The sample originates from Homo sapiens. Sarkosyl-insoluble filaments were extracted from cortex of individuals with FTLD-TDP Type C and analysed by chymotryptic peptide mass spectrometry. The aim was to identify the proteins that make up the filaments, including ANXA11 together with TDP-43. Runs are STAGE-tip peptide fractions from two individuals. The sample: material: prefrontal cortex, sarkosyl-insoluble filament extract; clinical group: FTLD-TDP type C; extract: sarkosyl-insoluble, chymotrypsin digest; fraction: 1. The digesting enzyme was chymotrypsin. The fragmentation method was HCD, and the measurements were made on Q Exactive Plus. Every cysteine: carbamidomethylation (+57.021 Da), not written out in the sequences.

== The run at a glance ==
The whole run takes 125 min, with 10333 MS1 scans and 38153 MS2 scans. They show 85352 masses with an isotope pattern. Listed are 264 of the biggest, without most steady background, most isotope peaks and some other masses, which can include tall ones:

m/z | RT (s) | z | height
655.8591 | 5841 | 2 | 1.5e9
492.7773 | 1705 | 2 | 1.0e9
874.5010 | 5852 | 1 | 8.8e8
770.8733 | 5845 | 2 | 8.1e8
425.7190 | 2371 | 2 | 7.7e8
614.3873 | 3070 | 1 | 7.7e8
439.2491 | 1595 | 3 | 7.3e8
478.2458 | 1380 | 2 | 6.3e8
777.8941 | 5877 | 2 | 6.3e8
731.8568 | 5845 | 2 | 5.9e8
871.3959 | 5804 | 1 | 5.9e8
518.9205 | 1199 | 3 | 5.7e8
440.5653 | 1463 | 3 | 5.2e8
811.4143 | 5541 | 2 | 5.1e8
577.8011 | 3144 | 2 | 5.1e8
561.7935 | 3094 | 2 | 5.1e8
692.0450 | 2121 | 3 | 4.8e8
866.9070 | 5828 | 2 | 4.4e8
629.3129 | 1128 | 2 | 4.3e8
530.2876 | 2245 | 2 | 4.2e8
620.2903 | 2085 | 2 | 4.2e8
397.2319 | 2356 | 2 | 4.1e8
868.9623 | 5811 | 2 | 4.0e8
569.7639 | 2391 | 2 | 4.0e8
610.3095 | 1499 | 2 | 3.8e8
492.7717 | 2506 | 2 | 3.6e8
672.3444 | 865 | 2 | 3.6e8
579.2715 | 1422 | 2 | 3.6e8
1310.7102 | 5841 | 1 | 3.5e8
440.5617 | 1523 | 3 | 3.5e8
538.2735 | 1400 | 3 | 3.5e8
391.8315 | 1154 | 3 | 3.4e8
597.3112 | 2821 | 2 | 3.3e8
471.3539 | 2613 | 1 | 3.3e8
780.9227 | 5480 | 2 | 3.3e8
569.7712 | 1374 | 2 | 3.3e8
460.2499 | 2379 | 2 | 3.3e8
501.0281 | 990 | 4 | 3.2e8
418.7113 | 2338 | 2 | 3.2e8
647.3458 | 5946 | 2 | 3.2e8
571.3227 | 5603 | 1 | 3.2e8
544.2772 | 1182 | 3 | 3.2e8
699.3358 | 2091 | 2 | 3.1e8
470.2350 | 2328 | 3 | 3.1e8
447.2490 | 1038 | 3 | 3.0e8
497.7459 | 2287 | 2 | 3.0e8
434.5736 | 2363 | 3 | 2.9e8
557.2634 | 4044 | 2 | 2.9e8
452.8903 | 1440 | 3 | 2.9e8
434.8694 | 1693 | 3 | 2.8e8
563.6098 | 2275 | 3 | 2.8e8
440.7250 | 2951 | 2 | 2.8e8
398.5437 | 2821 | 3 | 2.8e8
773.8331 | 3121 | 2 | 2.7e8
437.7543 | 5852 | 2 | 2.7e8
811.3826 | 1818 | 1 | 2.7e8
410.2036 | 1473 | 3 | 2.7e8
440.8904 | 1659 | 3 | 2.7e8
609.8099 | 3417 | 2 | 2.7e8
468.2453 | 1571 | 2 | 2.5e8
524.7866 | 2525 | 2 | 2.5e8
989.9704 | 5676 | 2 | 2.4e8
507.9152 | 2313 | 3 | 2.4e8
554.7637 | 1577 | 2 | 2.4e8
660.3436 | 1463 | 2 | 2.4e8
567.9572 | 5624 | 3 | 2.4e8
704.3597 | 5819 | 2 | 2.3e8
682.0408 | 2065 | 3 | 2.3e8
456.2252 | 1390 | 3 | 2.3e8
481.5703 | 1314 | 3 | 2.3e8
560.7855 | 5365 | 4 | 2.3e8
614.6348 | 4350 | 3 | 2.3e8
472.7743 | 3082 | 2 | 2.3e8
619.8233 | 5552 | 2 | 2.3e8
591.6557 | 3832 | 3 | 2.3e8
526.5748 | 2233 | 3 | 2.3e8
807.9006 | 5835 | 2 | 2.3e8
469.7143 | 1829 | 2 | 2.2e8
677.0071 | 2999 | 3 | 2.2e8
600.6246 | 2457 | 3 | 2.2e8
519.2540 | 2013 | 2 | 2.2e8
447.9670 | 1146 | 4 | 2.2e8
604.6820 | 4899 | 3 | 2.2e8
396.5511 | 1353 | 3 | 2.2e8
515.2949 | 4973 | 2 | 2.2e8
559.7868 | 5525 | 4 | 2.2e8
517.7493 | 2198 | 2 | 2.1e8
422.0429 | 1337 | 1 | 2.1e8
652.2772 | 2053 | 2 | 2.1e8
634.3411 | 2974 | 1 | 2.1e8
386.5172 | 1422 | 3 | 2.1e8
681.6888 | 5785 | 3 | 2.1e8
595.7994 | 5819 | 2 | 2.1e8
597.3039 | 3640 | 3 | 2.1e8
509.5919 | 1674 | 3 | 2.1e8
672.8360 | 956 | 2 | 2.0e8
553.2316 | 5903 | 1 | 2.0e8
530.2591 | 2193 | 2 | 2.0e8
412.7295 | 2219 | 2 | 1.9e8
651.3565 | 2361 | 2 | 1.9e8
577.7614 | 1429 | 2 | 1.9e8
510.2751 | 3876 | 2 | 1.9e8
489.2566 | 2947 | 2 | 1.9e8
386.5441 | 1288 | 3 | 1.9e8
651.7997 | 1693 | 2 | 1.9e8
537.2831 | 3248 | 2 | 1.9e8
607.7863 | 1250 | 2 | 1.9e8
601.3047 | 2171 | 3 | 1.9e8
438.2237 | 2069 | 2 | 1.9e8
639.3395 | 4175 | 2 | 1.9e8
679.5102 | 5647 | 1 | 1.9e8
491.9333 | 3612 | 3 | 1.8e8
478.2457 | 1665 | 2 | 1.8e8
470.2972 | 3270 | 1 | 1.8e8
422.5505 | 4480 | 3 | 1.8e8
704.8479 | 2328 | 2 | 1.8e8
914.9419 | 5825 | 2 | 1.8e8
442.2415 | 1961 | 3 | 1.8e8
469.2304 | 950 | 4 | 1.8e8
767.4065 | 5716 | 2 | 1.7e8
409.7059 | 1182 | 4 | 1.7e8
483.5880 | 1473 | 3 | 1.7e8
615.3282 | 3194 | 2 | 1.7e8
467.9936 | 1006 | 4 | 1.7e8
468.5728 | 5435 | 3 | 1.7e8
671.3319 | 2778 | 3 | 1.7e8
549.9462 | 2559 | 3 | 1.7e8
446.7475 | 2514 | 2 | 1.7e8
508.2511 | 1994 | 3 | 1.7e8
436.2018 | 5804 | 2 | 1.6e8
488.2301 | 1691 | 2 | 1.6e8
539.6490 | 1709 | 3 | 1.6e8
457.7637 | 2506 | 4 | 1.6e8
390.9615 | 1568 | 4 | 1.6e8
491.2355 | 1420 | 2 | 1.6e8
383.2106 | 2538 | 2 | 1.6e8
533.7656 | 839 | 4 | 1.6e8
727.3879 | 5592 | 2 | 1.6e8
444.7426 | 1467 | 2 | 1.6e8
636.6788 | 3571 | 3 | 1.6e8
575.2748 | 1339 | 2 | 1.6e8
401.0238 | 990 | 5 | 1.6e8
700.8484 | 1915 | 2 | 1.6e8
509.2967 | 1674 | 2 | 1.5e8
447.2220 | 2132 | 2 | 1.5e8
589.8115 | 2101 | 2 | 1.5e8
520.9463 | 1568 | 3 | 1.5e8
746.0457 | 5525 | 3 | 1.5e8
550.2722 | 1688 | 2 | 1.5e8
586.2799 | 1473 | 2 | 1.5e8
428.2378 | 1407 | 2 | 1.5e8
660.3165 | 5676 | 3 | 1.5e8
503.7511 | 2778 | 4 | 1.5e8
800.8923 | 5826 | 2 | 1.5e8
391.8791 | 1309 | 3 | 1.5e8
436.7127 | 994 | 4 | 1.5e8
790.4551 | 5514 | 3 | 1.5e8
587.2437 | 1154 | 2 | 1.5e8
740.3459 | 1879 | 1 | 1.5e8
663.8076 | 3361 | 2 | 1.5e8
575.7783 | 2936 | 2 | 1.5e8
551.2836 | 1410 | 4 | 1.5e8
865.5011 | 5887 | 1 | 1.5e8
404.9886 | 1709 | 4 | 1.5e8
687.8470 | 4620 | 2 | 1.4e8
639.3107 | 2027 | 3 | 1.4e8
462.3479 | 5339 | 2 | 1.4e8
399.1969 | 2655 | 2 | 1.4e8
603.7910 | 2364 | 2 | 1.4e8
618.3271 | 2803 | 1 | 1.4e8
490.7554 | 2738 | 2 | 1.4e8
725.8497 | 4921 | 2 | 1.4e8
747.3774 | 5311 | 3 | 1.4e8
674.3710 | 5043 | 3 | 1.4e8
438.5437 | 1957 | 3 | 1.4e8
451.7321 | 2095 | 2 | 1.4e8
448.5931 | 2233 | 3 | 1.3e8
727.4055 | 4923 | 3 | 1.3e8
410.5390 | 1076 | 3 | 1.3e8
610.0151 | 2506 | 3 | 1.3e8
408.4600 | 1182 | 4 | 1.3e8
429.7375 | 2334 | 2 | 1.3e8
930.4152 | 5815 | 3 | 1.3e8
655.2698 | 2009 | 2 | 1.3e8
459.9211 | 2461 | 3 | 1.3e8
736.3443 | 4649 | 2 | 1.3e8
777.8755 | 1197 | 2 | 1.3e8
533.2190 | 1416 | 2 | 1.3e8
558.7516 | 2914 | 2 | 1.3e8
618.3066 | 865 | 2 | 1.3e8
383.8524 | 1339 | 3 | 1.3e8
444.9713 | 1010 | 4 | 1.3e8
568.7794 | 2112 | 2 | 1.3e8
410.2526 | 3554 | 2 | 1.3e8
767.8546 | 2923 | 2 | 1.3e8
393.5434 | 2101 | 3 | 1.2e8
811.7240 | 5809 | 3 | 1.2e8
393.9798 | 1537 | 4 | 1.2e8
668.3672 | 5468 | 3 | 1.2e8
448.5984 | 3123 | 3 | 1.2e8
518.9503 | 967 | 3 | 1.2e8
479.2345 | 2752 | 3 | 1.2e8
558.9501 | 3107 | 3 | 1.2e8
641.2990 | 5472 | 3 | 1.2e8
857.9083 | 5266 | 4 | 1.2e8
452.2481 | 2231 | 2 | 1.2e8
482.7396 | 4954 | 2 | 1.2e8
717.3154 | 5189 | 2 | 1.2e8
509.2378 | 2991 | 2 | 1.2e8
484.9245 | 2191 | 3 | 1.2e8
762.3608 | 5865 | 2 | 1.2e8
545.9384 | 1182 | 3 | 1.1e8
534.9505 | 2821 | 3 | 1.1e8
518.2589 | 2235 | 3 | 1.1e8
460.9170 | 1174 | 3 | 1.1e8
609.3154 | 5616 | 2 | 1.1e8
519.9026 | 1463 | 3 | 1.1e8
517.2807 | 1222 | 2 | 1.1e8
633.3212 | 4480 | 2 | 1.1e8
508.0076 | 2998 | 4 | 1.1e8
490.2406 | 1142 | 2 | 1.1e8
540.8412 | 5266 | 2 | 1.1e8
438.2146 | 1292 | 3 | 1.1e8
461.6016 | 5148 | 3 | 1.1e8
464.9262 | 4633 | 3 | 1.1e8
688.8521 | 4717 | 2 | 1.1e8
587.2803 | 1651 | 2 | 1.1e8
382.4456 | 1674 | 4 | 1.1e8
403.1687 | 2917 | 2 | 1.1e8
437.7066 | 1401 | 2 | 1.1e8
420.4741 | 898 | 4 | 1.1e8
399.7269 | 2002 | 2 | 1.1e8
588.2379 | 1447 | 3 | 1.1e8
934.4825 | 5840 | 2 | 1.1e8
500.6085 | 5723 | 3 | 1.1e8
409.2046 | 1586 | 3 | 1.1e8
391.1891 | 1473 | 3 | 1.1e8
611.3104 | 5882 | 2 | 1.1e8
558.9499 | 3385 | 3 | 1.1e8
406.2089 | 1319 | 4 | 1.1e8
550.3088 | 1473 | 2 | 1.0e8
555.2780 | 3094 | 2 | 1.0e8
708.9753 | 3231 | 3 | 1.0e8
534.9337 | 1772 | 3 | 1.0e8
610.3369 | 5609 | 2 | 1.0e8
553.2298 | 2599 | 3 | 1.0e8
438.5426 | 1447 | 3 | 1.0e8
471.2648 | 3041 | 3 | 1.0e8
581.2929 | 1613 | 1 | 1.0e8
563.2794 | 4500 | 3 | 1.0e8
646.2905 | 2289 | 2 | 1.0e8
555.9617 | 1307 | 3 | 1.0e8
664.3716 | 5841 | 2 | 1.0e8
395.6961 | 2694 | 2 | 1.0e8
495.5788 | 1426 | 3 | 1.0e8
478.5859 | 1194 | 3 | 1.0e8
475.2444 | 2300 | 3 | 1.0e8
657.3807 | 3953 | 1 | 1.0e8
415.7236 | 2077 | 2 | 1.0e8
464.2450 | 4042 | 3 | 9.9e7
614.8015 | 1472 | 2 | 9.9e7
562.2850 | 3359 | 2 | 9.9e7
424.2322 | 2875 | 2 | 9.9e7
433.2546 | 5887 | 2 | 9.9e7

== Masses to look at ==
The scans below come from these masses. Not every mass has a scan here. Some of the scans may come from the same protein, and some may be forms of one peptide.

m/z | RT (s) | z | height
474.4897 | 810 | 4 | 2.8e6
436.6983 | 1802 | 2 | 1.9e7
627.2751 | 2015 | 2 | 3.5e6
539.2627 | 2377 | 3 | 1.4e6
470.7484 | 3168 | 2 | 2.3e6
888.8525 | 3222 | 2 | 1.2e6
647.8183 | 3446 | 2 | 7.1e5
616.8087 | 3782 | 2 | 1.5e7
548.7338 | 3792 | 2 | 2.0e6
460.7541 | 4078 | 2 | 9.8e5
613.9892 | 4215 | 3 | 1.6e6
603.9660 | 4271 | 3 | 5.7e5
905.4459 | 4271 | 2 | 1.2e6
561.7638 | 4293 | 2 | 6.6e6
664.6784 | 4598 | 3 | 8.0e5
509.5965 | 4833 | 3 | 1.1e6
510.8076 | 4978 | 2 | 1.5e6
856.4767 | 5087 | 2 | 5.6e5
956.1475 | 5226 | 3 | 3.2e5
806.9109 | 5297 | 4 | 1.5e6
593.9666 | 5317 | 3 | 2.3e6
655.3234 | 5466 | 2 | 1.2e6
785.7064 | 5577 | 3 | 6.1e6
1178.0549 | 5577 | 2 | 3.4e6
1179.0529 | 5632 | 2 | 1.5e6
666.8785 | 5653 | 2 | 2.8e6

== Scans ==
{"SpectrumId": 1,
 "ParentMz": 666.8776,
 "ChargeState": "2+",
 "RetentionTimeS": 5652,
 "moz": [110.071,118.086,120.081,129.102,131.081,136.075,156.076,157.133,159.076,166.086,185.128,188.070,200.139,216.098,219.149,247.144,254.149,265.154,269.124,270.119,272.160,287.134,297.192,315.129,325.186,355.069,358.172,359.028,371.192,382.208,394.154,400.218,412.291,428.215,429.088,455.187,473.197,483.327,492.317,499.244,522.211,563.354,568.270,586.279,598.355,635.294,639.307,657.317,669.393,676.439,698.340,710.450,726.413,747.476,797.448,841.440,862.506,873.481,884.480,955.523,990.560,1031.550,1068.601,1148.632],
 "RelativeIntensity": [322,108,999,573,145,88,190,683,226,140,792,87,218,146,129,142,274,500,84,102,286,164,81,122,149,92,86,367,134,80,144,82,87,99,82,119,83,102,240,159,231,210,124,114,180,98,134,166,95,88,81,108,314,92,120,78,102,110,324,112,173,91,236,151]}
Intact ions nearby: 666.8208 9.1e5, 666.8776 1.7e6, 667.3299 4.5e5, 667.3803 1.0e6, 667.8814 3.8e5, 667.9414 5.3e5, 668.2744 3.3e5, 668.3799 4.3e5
Matches:
1) IASAGADALAKVFV [firm, 99%]
Protein: Striatin-3 (STRN3, Q13033) (or a close relative)
Fragment ions: y1+ 118.086, y2+ 265.154, y4+ 492.317, y5+ 563.354, y6+ 676.439, y7+ 747.476, y8+ 862.506, y10+ 990.560, y12+ 1148.632, b2+ 185.128, b3+ 272.160, b5+ 400.218, b7+ 586.279, b8+ 657.317, b10+ 841.440, b12+ 1068.601, y2-H2O+ 247.144, b3-H2O+ 254.149, b4-H2O+ 325.186, b5-H2O+ 382.208, b7-H2O+ 568.270, b8-H2O+ 639.307, a2+ 157.133, AS-CO internal 131.081, AS internal 159.076, AK internal 200.139, SAG internal 216.098, ASAG internal 287.134, AGAD internal 315.129, ADAL internal 371.192, LAKV internal 412.291, F immonium 120.081

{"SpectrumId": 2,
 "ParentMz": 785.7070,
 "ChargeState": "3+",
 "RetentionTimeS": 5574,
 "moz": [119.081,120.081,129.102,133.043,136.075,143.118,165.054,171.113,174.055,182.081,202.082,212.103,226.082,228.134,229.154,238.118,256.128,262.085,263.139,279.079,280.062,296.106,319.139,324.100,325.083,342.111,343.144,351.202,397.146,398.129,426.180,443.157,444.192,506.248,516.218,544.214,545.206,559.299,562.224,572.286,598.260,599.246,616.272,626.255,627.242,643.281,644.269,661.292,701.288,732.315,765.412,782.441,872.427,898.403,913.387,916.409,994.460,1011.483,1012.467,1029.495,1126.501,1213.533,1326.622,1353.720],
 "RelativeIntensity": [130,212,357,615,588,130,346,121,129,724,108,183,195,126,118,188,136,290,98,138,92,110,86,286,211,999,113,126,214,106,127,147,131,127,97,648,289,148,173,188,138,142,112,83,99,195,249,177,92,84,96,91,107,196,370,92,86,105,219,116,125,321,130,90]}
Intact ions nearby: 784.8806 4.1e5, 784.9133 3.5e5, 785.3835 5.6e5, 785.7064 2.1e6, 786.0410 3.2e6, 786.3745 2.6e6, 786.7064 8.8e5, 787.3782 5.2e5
Matches:
1) ENGNFVGPTIISNVKPNMTCY [firm, 99%]
Protein: Methylmalonate-semialdehyde/malonate-semialdehyde dehydrogenase [acylating], mitochondrial (ALDH6A1, Q02252)
Fragment ions: y1+ 182.081, y2+ 342.111, y3+ 443.157, y7+ 913.387, y8+ 1012.467, y9+ 1126.501, y10+ 1213.533, y11+ 1326.622, b5+ 562.224, b6+ 661.292, b9+ 916.409, b10+ 1029.495, y2-H2O+ 324.100, y10-H2O++ 598.260, b2-H2O+ 226.082, b4-H2O+ 397.146, b4-NH3+ 398.129, b5-H2O+ 544.214, b6-H2O+ 643.281, b6-NH3+ 644.269, b7-NH3+ 701.288, b9-H2O+ 898.403, b10-H2O+ 1011.483, SN internal 202.082, PN internal 212.103, GPT-H2O internal 238.118, GPT internal 256.128, TC internal 262.085, GNF internal 319.139, PNM internal 343.144, PNMT internal 444.192, F immonium 120.081, C(cam) immonium 133.043, Y immonium 136.075

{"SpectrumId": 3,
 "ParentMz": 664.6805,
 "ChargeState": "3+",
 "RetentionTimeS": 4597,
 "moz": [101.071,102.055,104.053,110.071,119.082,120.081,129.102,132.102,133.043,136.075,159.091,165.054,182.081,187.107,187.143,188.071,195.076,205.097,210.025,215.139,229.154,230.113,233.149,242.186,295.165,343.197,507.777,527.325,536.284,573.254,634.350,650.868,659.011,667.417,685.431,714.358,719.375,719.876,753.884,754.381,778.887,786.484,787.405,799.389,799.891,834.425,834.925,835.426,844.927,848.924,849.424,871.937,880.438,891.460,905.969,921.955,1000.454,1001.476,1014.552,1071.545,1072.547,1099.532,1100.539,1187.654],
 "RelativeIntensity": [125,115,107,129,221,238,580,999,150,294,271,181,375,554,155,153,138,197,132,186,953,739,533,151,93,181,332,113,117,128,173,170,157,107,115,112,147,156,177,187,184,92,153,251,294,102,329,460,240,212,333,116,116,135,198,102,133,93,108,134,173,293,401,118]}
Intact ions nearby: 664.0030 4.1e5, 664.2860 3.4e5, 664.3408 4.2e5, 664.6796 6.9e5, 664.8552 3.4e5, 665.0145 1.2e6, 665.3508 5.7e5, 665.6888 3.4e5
Matches:
1) TQLKTITSQWKEEDATL [firm, 99%]
Protein: Methylmalonate-semialdehyde/malonate-semialdehyde dehydrogenase [acylating], mitochondrial (ALDH6A1, Q02252)
Fragment ions: y1+ 132.102, y2+ 233.149, b2+ 230.113, b3+ 343.197, b6+ 685.431, b7+ 786.484, b10+ 1187.654, b13++ 787.405, b14++ 844.927, b15++ 880.438, y2-H2O+ 215.139, b6-H2O+ 667.417, b13-NH3++ 778.887, b15-NH3++ 871.937, b16-H2O++ 921.955, precursor-NH3+++ 659.011, Q immonium 101.071, E immonium 102.055, W immonium 159.091

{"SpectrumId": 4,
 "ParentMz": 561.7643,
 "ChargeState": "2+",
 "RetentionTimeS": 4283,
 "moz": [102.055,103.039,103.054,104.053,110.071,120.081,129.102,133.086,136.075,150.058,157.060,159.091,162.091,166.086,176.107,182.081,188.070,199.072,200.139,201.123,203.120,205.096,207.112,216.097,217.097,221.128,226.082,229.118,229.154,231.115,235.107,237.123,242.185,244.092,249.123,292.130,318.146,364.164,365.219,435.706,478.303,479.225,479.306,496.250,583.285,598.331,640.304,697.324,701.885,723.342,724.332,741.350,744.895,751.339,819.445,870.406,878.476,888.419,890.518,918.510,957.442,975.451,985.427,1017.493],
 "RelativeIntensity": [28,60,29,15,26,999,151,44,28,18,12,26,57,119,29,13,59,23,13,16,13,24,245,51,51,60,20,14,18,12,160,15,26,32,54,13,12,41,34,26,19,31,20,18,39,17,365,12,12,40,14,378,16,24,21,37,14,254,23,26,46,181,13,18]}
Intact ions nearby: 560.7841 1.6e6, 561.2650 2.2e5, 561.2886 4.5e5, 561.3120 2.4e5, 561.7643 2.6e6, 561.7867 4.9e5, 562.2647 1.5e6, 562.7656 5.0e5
Matches:
1) FSFTGSRSSF [firm, 99%]
Protein: Methylmalonate-semialdehyde/malonate-semialdehyde dehydrogenase [acylating], mitochondrial (ALDH6A1, Q02252)
Fragment ions: y1+ 166.086, y4+ 496.250, y5+ 583.285, y6+ 640.304, y7+ 741.350, y8+ 888.419, y9+ 975.451, b2+ 235.107, b8+ 870.406, b8++ 435.706, b9+ 957.442, b9++ 479.225, y7-H2O+ 723.342, b2-H2O+ 217.097, b3-H2O+ 364.164, a2+ 207.112, FT-CO internal 221.128, FT internal 249.123, F immonium 120.081

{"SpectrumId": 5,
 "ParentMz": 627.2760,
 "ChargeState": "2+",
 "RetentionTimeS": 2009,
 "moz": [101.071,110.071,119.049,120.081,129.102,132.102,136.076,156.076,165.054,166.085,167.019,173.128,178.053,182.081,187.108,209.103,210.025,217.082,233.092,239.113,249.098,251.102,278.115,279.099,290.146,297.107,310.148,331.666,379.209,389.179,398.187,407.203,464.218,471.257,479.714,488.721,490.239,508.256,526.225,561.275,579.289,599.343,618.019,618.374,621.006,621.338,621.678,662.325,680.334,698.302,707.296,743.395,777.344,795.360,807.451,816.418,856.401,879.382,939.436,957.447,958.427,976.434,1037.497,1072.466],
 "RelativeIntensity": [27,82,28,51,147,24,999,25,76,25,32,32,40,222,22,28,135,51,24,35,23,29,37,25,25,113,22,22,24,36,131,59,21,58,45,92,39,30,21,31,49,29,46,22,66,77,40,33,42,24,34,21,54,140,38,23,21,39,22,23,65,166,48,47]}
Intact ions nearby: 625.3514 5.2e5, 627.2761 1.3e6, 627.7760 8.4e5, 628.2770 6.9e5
Matches:
1) GGYPTAHTATDY [good, 95%]
Protein: Zinc finger RNA-binding protein (ZFR, Q96KR1)
Fragment ions: y1+ 182.081, y2+ 297.107, y6+ 707.296, y8+ 879.382, y9+ 976.434, y9++ 488.721, b3+ 278.115, b10+ 957.447, b11+ 1072.466, y2-H2O+ 279.099, y9-H2O+ 958.427, y9-H2O++ 479.714, b10-H2O+ 939.436, AH internal 209.103, TD internal 217.082, HT internal 239.113, TAH internal 310.148, PTAH internal 407.203, PTAHTA internal 579.289, H immonium 110.071, Y immonium 136.076

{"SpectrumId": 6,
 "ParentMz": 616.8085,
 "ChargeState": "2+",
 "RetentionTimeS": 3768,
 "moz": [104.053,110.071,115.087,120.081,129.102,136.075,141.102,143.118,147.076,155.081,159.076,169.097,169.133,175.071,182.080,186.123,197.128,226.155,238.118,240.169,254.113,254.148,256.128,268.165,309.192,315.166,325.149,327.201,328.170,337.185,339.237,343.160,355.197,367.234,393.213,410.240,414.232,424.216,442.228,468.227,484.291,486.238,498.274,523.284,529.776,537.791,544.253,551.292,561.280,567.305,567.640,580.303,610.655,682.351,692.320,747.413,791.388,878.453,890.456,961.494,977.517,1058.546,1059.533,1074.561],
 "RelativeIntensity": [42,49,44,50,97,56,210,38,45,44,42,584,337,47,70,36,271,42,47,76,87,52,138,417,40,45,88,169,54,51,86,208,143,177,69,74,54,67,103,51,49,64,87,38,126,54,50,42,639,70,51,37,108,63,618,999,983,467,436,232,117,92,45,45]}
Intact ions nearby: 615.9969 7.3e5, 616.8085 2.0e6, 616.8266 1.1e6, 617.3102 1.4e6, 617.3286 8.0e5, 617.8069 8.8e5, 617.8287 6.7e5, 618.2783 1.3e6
Matches:
1) SSPAVVMPTMGR [firm, 99%]
Protein: Methylmalonate-semialdehyde/malonate-semialdehyde dehydrogenase [acylating], mitochondrial (ALDH6A1, Q02252)
Fragment ions: y5+ 561.280, y6+ 692.320, y7+ 791.388, y8+ 890.456, y9+ 961.494, y10+ 1058.546, y10++ 529.776, b2+ 175.071, b4+ 343.160, b5+ 442.228, y5-NH3+ 544.253, b3-H2O+ 254.113, b4-H2O+ 325.149, b5-H2O+ 424.216, b6-H2O+ 523.284, a2+ 147.076, a4+ 315.166, a5+ 414.232, PAV internal 268.165, VMP internal 328.170, PAVV internal 367.234, PAVVM internal 498.274, M immonium 104.053
Another precursor seems to contribute: TGPVMPVRNVY (2+, m/z 616.83): b2+ 159.076, y1+ 182.080, b3+ 256.128, b4+ 355.197, b5+ 486.238, y4+ 551.292, y6+ 747.413, y7+ 878.453, y8+ 977.517

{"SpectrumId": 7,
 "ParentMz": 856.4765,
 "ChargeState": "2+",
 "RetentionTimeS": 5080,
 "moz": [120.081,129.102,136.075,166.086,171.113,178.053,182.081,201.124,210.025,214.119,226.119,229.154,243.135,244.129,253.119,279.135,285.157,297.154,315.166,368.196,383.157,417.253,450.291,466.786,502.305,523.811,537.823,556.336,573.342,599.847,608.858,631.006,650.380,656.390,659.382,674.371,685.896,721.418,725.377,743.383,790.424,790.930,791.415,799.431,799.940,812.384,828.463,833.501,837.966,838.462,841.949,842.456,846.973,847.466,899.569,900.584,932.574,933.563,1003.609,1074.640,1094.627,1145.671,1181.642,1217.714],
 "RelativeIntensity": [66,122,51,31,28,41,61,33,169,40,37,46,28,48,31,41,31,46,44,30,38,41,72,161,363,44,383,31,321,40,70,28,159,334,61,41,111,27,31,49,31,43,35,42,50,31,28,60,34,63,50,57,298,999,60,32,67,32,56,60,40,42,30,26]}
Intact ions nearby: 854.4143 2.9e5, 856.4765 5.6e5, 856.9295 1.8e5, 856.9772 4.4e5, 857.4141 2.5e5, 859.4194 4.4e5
Matches:
1) AVARPAPVAVAAAATAAAY [firm, 99%]
Protein: Zinc finger RNA-binding protein (ZFR, Q96KR1)
Fragment ions: y1+ 182.081, y2+ 253.119, b2+ 171.113, b9+ 833.501, b9++ 417.253, b10+ 932.574, b10++ 466.786, b11+ 1003.609, b11++ 502.305, b12+ 1074.640, b12++ 537.823, b13+ 1145.671, b13++ 573.342, b14++ 608.858, b15++ 659.382, b14-H2O++ 599.847, b15-H2O++ 650.380, b16-H2O++ 685.896, b17-H2O++ 721.418, precursor-H2O++ 847.466, AAA internal 214.119, AAT-H2O internal 226.119, AAT internal 244.129, AAAA internal 285.157, AAAT internal 315.166, Y immonium 136.075

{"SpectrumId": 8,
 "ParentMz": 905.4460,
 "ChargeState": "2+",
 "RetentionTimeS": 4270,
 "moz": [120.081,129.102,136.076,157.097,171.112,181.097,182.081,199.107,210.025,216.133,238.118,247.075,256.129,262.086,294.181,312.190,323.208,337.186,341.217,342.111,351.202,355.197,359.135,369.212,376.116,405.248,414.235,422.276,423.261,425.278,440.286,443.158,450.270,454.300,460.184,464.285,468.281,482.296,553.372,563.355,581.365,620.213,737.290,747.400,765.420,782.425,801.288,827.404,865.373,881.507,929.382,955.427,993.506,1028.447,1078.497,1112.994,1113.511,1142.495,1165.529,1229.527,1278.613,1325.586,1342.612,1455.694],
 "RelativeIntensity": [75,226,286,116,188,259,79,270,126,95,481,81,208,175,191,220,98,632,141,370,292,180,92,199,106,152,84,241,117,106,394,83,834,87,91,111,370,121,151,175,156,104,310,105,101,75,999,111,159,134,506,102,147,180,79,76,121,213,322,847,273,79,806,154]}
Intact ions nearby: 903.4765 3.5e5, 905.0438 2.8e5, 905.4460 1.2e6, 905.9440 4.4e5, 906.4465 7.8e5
Relative to scan 2, this peptide measures about 545.22 Da lighter. Recurring here: that scan's y1+, y2+ and y3+.
Matches:
1) VGPTIISNVKPNM[Oxidation]TCY [firm, 99%]
Protein: Methylmalonate-semialdehyde/malonate-semialdehyde dehydrogenase [acylating], mitochondrial (ALDH6A1, Q02252)
Fragment ions: y1+ 182.081, y2+ 342.111, y3+ 443.158, y6+ 801.288, y7+ 929.382, y8+ 1028.447, y9+ 1142.495, y10+ 1229.527, y11+ 1342.612, y12+ 1455.694, y14++ 827.404, b2+ 157.097, b4+ 355.197, b5+ 468.281, b6+ 581.365, b9+ 881.507, y6-CH4SO+ 737.290, y9-CH4SO+ 1078.497, y10-CH4SO+ 1165.529, y11-CH4SO+ 1278.613, y11-NH3+ 1325.586, b4-H2O+ 337.186, b5-H2O+ 450.270, b6-H2O+ 563.355, b8-NH3+ 765.420, a2+ 129.102, a5+ 440.286, a6+ 553.372, PT-CO internal 171.112, PT-H2O internal 181.097, PT internal 199.107, GPT-H2O internal 238.118, GPT internal 256.129, NM[Oxidation] internal 262.086, PTI-H2O internal 294.181, PTI internal 312.190, PNM[Oxidation] internal 359.135, GPTI internal 369.212, ISNV internal 414.235, PTII internal 425.278, PNM[Oxidation]T internal 460.184, PNM[Oxidation]TC internal 620.213, Y immonium 136.076

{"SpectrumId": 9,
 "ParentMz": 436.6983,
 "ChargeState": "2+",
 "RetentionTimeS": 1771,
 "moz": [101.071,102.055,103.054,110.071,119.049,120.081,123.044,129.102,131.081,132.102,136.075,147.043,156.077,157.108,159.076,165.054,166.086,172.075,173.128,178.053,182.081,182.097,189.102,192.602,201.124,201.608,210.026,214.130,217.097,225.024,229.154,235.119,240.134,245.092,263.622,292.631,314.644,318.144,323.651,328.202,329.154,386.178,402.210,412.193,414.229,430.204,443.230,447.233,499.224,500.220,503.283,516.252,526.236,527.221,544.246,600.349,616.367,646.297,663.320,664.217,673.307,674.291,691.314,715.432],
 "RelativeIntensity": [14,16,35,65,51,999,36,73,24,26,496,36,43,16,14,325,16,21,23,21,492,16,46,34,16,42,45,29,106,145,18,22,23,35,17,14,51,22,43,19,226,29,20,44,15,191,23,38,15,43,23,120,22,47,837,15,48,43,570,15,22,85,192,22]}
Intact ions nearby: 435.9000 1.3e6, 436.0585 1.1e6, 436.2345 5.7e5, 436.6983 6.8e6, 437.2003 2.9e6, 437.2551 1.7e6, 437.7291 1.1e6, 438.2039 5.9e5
Matches:
1) RGSQDFY [tentative, 40%]
2) RGDTNFY [speculative, 20%]
3) other [tentative, 40%]
Another sequence also explains some of the peaks.
Fragment ions under the best match: y1+ 182.081, b2+ 214.130, b5+ 544.246, b6+ 691.314, b4-NH3+ 412.193, b5-H2O+ 526.236, b5-NH3+ 527.221, b5-H2O++ 263.622, b6-H2O+ 673.307, b6-NH3+ 674.291, a5+ 516.252, a6+ 663.320, Q immonium 101.071, F immonium 120.081, Y immonium 136.075

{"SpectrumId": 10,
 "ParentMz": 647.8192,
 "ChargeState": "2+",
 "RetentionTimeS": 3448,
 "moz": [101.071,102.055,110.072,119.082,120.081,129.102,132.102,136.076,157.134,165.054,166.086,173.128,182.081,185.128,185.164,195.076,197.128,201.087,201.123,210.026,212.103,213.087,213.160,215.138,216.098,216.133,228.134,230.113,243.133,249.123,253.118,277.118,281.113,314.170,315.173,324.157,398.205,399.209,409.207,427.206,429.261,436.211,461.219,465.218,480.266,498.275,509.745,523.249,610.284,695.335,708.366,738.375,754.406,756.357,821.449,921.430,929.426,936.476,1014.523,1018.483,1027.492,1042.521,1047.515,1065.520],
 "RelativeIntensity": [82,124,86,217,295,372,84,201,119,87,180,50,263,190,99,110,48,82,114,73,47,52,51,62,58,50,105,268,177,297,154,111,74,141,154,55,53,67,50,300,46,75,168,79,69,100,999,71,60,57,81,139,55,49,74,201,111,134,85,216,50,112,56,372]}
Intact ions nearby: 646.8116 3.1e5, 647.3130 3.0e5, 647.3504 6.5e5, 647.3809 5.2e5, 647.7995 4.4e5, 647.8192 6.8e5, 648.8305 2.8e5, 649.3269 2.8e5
Matches:
1) TQEDIDRAIAY [firm, 99%]
Protein: Small ribosomal subunit protein uS9m (MRPS9, P82933)
Fragment ions: y1+ 182.081, y2+ 253.118, y6+ 708.366, y7+ 821.449, y8+ 936.476, y9+ 1065.520, b2+ 230.113, b8+ 929.426, b8++ 465.218, b9+ 1042.521, y9-H2O+ 1047.515, b2-H2O+ 212.103, b2-NH3+ 213.087, a9+ 1014.523, Q immonium 101.071, E immonium 102.055, Y immonium 136.076

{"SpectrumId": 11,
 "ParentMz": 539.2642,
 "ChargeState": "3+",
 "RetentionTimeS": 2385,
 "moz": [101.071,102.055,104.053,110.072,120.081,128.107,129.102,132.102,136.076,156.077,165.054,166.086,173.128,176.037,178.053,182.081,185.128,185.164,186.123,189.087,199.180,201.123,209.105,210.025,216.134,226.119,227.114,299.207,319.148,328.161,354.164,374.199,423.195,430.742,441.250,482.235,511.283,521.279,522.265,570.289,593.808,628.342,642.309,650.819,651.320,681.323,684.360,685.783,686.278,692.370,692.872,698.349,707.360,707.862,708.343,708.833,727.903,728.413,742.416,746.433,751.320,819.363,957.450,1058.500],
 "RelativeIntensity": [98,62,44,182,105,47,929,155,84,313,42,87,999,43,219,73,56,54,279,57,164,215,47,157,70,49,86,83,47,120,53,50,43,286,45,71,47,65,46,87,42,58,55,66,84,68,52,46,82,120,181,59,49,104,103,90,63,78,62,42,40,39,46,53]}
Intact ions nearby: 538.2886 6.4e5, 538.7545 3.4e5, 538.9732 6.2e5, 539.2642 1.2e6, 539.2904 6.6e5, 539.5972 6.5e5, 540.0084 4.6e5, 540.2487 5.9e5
Matches:
1) SLDNKTCVQEITAH [good, 90%]
Fragment ions: y1+ 156.077, y2+ 227.114, y3+ 328.161, y4+ 441.250, y5+ 570.289, y6+ 698.349, y8+ 957.450, y9+ 1058.500, y10++ 593.808, y11++ 650.819, y12++ 708.343, b2+ 201.123, b7+ 819.363, y2-H2O+ 209.105, y6-NH3+ 681.323, b6-NH3+ 642.309, a2+ 173.128, Q immonium 101.071, E immonium 102.055, H immonium 110.072, y11++ isotope 651.320

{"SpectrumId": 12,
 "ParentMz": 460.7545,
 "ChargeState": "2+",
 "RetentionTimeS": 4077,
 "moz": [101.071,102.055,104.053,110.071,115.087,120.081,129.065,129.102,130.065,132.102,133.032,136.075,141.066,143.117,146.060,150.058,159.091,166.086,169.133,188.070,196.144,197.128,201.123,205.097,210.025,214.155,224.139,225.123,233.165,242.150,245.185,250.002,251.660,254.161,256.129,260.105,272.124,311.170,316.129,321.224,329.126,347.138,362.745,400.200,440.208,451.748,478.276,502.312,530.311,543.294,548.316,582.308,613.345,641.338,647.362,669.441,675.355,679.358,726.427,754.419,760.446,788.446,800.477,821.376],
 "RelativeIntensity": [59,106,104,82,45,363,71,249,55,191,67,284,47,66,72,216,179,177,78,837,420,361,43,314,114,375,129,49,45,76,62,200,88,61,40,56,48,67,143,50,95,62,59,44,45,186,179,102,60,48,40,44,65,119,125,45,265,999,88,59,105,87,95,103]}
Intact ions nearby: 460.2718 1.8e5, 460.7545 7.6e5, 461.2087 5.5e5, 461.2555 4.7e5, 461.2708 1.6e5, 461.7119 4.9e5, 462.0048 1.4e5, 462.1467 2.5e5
Matches:
1) QLPRYIM [tentative, 45%]
2) QLPRYLM [tentative, 45%]
These differ only by I and L, which have the same mass.
Protein: 2',5'-phosphodiesterase 12 (PDE12, Q6L8Q7) (or a close relative)
Fragment ions under the best match: y1+ 150.058, y4+ 582.308, y5+ 679.358, b2+ 242.150, b2-H2O+ 224.139, b2-NH3+ 225.123, b4-NH3+ 478.276, b5-NH3+ 641.338, b6-NH3+ 754.419, a1+ 101.071, a2+ 214.155, precursor-H2O++ 451.748, LPRY internal 530.311, M immonium 104.053, Y immonium 136.075

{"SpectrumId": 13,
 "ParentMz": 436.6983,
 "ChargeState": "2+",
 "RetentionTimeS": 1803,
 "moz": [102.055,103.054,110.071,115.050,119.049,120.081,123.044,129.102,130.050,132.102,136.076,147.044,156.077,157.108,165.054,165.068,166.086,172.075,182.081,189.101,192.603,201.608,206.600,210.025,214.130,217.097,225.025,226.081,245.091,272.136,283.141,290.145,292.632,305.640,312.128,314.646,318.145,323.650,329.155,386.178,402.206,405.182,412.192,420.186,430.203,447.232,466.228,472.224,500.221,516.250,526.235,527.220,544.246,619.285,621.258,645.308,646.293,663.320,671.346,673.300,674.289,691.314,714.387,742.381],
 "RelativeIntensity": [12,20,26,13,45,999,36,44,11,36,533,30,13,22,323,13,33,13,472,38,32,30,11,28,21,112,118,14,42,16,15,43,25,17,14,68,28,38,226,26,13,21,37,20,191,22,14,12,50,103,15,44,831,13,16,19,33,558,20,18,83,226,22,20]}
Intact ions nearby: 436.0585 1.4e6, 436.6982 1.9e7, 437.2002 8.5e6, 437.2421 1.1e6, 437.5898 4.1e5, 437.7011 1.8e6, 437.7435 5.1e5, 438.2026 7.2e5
Matches:
1) RGSQDFY [tentative, 40%]
2) RGDTNFY [speculative, 15%]
3) other [tentative, 45%]
Another sequence also explains some of the peaks.
Fragment ions under the best match: y1+ 182.081, b2+ 214.130, b5+ 544.246, b6+ 691.314, b4-NH3+ 412.192, b4-NH3++ 206.600, b5-H2O+ 526.235, b5-NH3+ 527.220, b6-H2O+ 673.300, b6-NH3+ 674.289, a5+ 516.250, a6+ 663.320, F immonium 120.081, Y immonium 136.076

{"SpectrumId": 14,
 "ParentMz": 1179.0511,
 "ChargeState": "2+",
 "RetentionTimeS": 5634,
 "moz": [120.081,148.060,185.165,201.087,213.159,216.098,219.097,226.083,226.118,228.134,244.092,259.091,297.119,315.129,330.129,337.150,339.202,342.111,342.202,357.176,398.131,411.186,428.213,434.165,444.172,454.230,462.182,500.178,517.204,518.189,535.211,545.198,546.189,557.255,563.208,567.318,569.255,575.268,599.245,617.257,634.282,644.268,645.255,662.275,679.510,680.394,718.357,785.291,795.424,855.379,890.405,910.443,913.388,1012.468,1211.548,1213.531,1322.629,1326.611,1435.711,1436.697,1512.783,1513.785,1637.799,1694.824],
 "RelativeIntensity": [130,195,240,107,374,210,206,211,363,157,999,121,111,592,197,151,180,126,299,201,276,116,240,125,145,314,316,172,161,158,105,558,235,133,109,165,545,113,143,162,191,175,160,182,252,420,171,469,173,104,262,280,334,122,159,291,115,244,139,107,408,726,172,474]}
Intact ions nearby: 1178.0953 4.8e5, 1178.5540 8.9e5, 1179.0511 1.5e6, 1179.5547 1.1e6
Matches:
1) ENGN[Deamidated]FVGPTIISNVKPNMTCY selected as M+1 [good, 85%]
2) EN[Deamidated]GNFVGPTIISNVKPNMTCY selected as M+1 [speculative, 5%]
Protein: Methylmalonate-semialdehyde/malonate-semialdehyde dehydrogenase [acylating], mitochondrial (ALDH6A1, Q02252)
Fragment ions under the best match: y2+ 342.111, y6+ 785.291, y7+ 913.388, y10+ 1213.531, y11+ 1326.611, y14+ 1637.799, y15+ 1694.824, b2+ 244.092, b5+ 563.208, b6+ 662.275, b2-H2O+ 226.083, b4-H2O+ 398.131, b5-H2O+ 545.198, b6-H2O+ 644.268, b6-NH3+ 645.255, a2+ 216.098, a5+ 535.211, a6+ 634.282, NGN[Deamidated]F internal 434.165, F immonium 120.081

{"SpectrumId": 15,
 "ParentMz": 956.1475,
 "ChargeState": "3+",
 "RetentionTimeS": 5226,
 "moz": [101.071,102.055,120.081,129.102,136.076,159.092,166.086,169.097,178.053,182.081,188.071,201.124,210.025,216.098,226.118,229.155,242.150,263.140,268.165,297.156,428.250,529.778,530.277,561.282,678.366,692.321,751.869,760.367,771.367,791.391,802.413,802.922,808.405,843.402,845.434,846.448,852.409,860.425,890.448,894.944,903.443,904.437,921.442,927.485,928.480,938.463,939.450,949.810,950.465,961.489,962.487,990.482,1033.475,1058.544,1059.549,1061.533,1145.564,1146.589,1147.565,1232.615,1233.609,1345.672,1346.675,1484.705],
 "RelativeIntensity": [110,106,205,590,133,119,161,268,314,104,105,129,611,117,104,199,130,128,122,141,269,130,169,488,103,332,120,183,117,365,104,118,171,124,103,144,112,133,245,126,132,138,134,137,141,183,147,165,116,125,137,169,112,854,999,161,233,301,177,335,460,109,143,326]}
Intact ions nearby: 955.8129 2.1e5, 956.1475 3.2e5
Matches:
1) KTITSQ[Deamidated]WKEEDATLSSPAVVMPTMGR selected as M+2 [fair, 80%]
2) KTITSQWKEEDATLSSPAVVMPTMGR selected as M+3 [speculative, 10%]
Deamidation and a 13C precursor both add about 1 Da.
Protein: Methylmalonate-semialdehyde/malonate-semialdehyde dehydrogenase [acylating], mitochondrial (ALDH6A1, Q02252)
Fragment ions under the best match: y5+ 561.282, y6+ 692.321, y7+ 791.391, y8+ 890.448, y9+ 961.489, y10+ 1058.544, y10++ 529.778, b10+ 1232.615, b13++ 760.367, b15++ 860.425, b14-NH3++ 808.405, b16-H2O++ 894.944, precursor-NH3+++ 949.810, PAV internal 268.165, E immonium 102.055, W immonium 159.092, y10++ isotope 530.277, y9+ isotope 962.487, y10+ isotope 1059.549, b10+ isotope 1233.609

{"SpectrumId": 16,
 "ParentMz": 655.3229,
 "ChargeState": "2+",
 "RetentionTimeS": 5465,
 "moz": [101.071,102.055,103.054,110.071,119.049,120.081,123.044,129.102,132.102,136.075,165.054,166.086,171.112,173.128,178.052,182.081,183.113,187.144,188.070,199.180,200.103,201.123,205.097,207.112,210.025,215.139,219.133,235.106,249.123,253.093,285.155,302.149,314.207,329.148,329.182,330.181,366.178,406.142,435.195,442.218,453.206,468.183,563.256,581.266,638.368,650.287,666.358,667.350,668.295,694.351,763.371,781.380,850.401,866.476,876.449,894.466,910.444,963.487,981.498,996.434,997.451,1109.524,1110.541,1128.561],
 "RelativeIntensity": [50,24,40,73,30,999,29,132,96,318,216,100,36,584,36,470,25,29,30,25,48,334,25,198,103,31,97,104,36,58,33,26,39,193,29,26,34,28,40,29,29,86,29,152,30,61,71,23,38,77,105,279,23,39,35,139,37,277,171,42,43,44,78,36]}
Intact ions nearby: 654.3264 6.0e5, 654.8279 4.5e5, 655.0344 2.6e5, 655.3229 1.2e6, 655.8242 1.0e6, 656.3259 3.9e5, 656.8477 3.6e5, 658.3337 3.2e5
Matches:
1) SLLSQHDISFY [firm, 99%]
Protein: 2',5'-phosphodiesterase 12 (PDE12, Q6L8Q7)
Fragment ions: y1+ 182.081, y2+ 329.148, y8+ 996.434, y9+ 1109.524, b2+ 201.123, b3+ 314.207, b6+ 666.358, b7+ 781.380, b8+ 894.466, b9+ 981.498, b10+ 1128.561, b2-H2O+ 183.113, b7-H2O+ 763.371, b8-H2O+ 876.449, b9-H2O+ 963.487, a2+ 173.128, a8+ 866.476, SF-CO internal 207.112, SF internal 235.106, HD internal 253.093, LSQ internal 329.182, HDI internal 366.178, HDIS internal 453.206, SQHD internal 468.183, Q immonium 101.071, H immonium 110.071, F immonium 120.081, Y immonium 136.075

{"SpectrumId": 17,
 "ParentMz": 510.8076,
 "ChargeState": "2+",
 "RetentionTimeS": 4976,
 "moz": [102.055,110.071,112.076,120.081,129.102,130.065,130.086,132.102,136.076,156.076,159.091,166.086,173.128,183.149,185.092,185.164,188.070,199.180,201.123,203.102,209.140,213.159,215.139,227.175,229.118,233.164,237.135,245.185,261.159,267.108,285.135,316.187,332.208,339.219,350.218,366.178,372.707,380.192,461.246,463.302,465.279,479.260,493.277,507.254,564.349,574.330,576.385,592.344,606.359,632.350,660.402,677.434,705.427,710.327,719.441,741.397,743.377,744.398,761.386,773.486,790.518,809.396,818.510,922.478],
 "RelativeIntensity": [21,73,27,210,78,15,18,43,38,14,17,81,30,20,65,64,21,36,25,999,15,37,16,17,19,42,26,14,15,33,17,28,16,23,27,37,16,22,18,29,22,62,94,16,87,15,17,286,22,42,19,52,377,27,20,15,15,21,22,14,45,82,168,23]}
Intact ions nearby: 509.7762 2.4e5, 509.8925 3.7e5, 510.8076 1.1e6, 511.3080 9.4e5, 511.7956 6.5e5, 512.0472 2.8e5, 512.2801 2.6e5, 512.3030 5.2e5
Matches:
1) LLEHVLLPS [good, 90%]
Protein: Transmembrane and coiled-coil domains protein 2 (TMCC2, O75069)
Fragment ions: y2+ 203.102, y3+ 316.187, b2+ 227.175, b4+ 493.277, b5+ 592.344, b6+ 705.427, b7+ 818.510, y2-H2O+ 185.092, b5-H2O+ 574.330, a2+ 199.180, a4+ 465.279, a5+ 564.349, a6+ 677.434, a7+ 790.518, VL-CO internal 185.164, HV-CO internal 209.140, VL internal 213.159, HV internal 237.135, EH internal 267.108, HVL internal 350.218, EHV internal 366.178, LEH internal 380.192, HVLL internal 463.302, LEHV internal 479.260, E immonium 102.055, H immonium 110.071

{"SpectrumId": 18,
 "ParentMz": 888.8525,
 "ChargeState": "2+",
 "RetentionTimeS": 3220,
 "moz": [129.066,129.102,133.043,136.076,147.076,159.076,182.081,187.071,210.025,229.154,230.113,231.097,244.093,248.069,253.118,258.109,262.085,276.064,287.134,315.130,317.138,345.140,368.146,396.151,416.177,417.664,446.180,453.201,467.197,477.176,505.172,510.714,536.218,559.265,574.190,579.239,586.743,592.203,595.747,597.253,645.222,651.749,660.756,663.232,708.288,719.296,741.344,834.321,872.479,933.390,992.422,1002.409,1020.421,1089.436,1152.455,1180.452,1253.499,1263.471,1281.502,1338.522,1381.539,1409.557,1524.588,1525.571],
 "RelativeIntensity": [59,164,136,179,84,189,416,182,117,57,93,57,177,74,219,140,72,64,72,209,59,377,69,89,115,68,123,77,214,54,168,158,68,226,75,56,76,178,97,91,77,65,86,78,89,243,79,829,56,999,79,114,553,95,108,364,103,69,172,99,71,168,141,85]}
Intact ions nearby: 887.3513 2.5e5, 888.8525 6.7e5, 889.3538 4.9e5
Matches:
1) RCELCDVSCTGADAY [firm, 99%]
Protein: Zinc finger RNA-binding protein (ZFR, Q96KR1)
Fragment ions: y1+ 182.081, y2+ 253.118, y3+ 368.146, y6+ 597.253, b2+ 317.138, b3+ 446.180, b4+ 559.265, b5+ 719.296, b6+ 834.321, b7+ 933.390, b7++ 467.197, b8+ 1020.421, b8++ 510.714, b9+ 1180.452, b10+ 1281.502, b11+ 1338.522, b12+ 1409.557, b13+ 1524.588, y6-H2O+ 579.239, b8-H2O+ 1002.409, b11-H2O++ 660.756, a8+ 992.422, a9+ 1152.455, a10+ 1253.499, GA internal 129.066, TG internal 159.076, AD internal 187.071, TGA internal 230.113, GAD internal 244.093, SC internal 248.069, ADA internal 258.109, CT internal 262.085, CD internal 276.064, GADA internal 315.130, TGAD internal 345.140, C(cam) immonium 133.043, Y immonium 136.076

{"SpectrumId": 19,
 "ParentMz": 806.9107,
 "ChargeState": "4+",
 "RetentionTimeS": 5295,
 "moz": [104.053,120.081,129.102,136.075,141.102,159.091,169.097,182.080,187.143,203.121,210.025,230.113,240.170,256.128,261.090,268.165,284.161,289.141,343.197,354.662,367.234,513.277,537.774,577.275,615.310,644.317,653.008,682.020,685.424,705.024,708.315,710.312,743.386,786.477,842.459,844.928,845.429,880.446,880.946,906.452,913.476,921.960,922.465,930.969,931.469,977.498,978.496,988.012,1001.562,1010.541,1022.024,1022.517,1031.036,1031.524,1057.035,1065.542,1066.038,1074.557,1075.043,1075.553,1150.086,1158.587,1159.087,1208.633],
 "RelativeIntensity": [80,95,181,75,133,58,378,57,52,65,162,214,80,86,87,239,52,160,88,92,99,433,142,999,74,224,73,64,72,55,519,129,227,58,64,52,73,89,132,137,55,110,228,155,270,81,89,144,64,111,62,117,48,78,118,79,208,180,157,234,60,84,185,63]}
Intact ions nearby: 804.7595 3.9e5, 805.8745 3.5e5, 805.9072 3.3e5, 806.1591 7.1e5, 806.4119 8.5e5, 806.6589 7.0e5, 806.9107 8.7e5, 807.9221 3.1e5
Matches:
1) TQLKTITSQWKEEDATLSSPAVVMPTM[Oxidation]GR selected as M+3 [firm, 99%]
Protein: Methylmalonate-semialdehyde/malonate-semialdehyde dehydrogenase [acylating], mitochondrial (ALDH6A1, Q02252)
Fragment ions: y5+ 577.275, y5++ 289.141, y6+ 708.315, y6++ 354.662, y8+ 906.452, y9+ 977.498, y10++ 537.774, b2+ 230.113, b3+ 343.197, b6+ 685.424, b7+ 786.477, b9+ 1001.562, b14++ 844.928, b15++ 880.446, b16++ 930.969, b18++ 1031.036, b21++ 1158.587, y5-CH4SO+ 513.277, y6-CH4SO+ 644.317, y7-CH4SO+ 743.386, y8-CH4SO+ 842.459, y10-CH4SO+ 1010.541, b16-H2O++ 921.960, b16-NH3++ 922.465, b18-H2O++ 1022.024, b18-NH3++ 1022.517, b19-H2O++ 1065.542, b19-NH3++ 1066.038, PA-CO internal 141.102, PA internal 169.097, SPA internal 256.128, PAV internal 268.165, PAVV internal 367.234, M immonium 104.053, W immonium 159.091, b14++ isotope 845.429, b15++ isotope 880.946, b16++ isotope 931.469, y9+ isotope 978.496, b21++ isotope 1159.087

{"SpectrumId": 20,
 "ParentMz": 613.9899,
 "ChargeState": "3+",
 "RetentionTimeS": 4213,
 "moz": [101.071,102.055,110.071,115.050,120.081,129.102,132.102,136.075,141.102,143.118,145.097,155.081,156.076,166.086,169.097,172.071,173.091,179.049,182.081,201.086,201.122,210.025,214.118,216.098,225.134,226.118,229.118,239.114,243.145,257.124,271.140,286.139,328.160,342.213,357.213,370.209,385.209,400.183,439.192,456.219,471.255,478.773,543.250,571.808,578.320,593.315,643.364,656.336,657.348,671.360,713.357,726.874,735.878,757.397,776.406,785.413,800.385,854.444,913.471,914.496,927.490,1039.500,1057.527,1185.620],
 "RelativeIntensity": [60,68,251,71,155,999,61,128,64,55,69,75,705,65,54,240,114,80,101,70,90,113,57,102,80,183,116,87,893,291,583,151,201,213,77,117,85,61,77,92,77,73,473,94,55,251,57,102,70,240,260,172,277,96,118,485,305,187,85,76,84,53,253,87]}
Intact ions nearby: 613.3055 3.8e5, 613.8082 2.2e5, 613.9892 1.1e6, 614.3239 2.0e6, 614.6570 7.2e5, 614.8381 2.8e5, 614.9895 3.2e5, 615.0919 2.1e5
Matches:
1) GGGVVEGVKGSLSGLSQATH [firm, 99%]
Protein: Transmembrane and coiled-coil domains protein 2 (TMCC2, O75069)
Fragment ions: y1+ 156.076, y2+ 257.124, y3+ 328.160, y4+ 456.219, y5+ 543.250, y6+ 656.336, y7+ 713.357, y8+ 800.385, y9+ 913.471, y11+ 1057.527, y12+ 1185.620, y12++ 593.315, y14++ 671.360, y15++ 735.878, y16++ 785.413, b2+ 115.050, b3+ 172.071, b4+ 271.140, b5+ 370.209, b11+ 927.490, y2-H2O+ 239.114, y4-NH3+ 439.192, y15-H2O++ 726.874, y16-H2O++ 776.406, a4+ 243.145, a5+ 342.213, AT-CO internal 145.097, AT-H2O internal 155.081, AT internal 173.091, SL internal 201.122, GGV internal 214.118, SQ internal 216.098, VE internal 229.118, VEG internal 286.139, GVVE internal 385.209, Q immonium 101.071, E immonium 102.055, H immonium 110.071

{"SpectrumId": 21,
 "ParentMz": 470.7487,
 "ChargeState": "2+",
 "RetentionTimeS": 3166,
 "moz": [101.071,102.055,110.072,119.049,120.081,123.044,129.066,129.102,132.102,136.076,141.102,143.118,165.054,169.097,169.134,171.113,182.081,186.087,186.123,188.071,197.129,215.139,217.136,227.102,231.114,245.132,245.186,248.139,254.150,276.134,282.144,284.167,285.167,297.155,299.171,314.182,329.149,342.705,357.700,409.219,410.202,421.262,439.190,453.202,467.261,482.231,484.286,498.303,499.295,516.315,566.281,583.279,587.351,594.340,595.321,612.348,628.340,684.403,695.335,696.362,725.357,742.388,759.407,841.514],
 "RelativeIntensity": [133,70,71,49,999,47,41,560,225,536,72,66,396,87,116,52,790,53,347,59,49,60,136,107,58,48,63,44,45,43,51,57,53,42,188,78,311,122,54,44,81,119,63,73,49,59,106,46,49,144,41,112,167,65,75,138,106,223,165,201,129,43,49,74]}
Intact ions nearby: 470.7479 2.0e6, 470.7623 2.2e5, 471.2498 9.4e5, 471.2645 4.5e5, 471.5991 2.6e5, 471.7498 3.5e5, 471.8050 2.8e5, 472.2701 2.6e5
Matches:
1) GKQGIQFY [good, 90%]
Protein: Methylmalonate-semialdehyde/malonate-semialdehyde dehydrogenase [acylating], mitochondrial (ALDH6A1, Q02252)
Fragment ions: y1+ 182.081, y2+ 329.149, b2+ 186.123, b3+ 314.182, b5+ 484.286, b6+ 612.348, b7+ 759.407, b2-NH3+ 169.097, b3-NH3+ 297.155, b5-NH3+ 467.261, b6-H2O+ 594.340, b6-NH3+ 595.321, b7-NH3+ 742.388, GI-CO internal 143.118, GI internal 171.113, QG internal 186.087, QF-CO internal 248.139, QF internal 276.134, QGI internal 299.171, Q immonium 101.071, F immonium 120.081, Y immonium 136.076

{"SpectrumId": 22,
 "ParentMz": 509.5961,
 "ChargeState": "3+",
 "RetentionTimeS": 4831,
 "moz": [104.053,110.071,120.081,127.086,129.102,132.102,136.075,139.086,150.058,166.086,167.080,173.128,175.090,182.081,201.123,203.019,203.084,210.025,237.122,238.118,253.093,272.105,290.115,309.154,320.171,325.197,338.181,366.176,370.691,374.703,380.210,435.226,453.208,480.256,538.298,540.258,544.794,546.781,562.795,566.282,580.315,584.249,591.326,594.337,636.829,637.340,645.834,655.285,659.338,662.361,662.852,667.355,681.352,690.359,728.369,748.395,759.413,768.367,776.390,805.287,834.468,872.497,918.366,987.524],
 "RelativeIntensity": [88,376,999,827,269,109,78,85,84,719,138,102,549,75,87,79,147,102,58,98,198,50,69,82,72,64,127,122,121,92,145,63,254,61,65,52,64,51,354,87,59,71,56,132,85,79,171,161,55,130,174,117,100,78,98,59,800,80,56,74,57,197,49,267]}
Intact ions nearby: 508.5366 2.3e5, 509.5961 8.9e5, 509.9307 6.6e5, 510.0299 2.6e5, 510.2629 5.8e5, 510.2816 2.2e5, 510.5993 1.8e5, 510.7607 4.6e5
Matches:
1) AMSLHDLPARPTAF [firm, 99%]
Protein: Transmembrane and coiled-coil domains protein 2 (TMCC2, O75069)
Fragment ions: y1+ 166.086, y2+ 237.122, y4+ 435.226, y5+ 591.326, y6+ 662.361, y7+ 759.413, y7++ 380.210, y8+ 872.497, y9+ 987.524, y10++ 562.795, y12++ 662.852, y13++ 728.369, b2+ 203.084, b3+ 290.115, b5+ 540.258, b6+ 655.285, b7+ 768.367, b10++ 546.781, b12++ 645.834, b13++ 681.352, b3-H2O+ 272.105, b12-H2O++ 636.829, a2+ 175.090, SL-CO internal 173.128, SL internal 201.123, HD internal 253.093, SLH-H2O internal 320.171, PAR internal 325.197, SLH internal 338.181, LHD internal 366.176, SLHD internal 453.208, PARPTA internal 594.337, M immonium 104.053, H immonium 110.071, F immonium 120.081

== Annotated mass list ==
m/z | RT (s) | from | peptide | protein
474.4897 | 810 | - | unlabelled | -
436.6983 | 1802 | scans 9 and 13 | RGSQDFY (only a guess) | -
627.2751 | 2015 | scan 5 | GGYPTAHTATDY | ZFR
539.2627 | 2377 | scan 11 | SLDNKTCVQEITAH | -
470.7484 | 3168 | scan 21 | GKQGIQFY | ALDH6A1
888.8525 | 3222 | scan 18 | RCELCDVSCTGADAY | ZFR
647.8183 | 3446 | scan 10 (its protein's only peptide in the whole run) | TQEDIDRAIAY | MRPS9 (rests on one peptide)
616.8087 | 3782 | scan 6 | SSPAVVMPTMGR | ALDH6A1
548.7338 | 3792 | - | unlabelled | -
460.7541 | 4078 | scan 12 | QLPRYIM (I or L uncertain) | PDE12 (or a close relative)
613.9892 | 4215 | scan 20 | GGGVVEGVKGSLSGLSQATH | TMCC2
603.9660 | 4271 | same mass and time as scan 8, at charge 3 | VGPTIISNVKPNM[Oxidation]TCY | ALDH6A1
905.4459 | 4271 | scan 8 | VGPTIISNVKPNM[Oxidation]TCY | ALDH6A1
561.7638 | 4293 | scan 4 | FSFTGSRSSF | ALDH6A1
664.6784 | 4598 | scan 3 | TQLKTITSQWKEEDATL | ALDH6A1
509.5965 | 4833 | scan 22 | AMSLHDLPARPTAF | TMCC2
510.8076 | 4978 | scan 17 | LLEHVLLPS | TMCC2
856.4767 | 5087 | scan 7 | AVARPAPVAVAAAATAAAY | ZFR
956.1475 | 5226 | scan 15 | KTITSQ[Deamidated]WKEEDATLSSPAVVMPTMGR selected as M+2 (uncertain) | ALDH6A1
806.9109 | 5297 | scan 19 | TQLKTITSQWKEEDATLSSPAVVMPTM[Oxidation]GR selected as M+3 | ALDH6A1
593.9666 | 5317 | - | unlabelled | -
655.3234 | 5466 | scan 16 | SLLSQHDISFY | PDE12
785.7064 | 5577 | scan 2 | ENGNFVGPTIISNVKPNMTCY | ALDH6A1
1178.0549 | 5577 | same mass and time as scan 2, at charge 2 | ENGNFVGPTIISNVKPNMTCY | ALDH6A1
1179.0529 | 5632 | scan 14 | ENGN[Deamidated]FVGPTIISNVKPNMTCY selected as M+1 | ALDH6A1
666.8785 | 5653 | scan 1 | IASAGADALAKVFV | STRN3 (or a close relative)

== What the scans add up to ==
- Scans 2, 3, 4, 6, 8, 14, 15, 19 and 21: 8 peptides of Methylmalonate-semialdehyde/malonate-semialdehyde dehydrogenase [acylating], mitochondrial (ALDH6A1, Q02252). These scans cover residues 394-414, 482-491 and 499-535 of its 535 residues.
- Scans 5, 7 and 18: 3 peptides of Zinc finger RNA-binding protein (ZFR, Q96KR1). These scans cover residues 88-118 and 383-397 of its 1074 residues.
- Scans 12 and 16: 2 peptides of 2',5'-phosphodiesterase 12 (PDE12, Q6L8Q7). These scans cover residues 168-174 and 392-402 of its 609 residues. 1 of the peptides could also come from a close relative.
- Scans 17, 20 and 22: 3 peptides of Transmembrane and coiled-coil domains protein 2 (TMCC2, O75069). These scans cover residues 135-148, 399-418 and 701-709 of its 709 residues.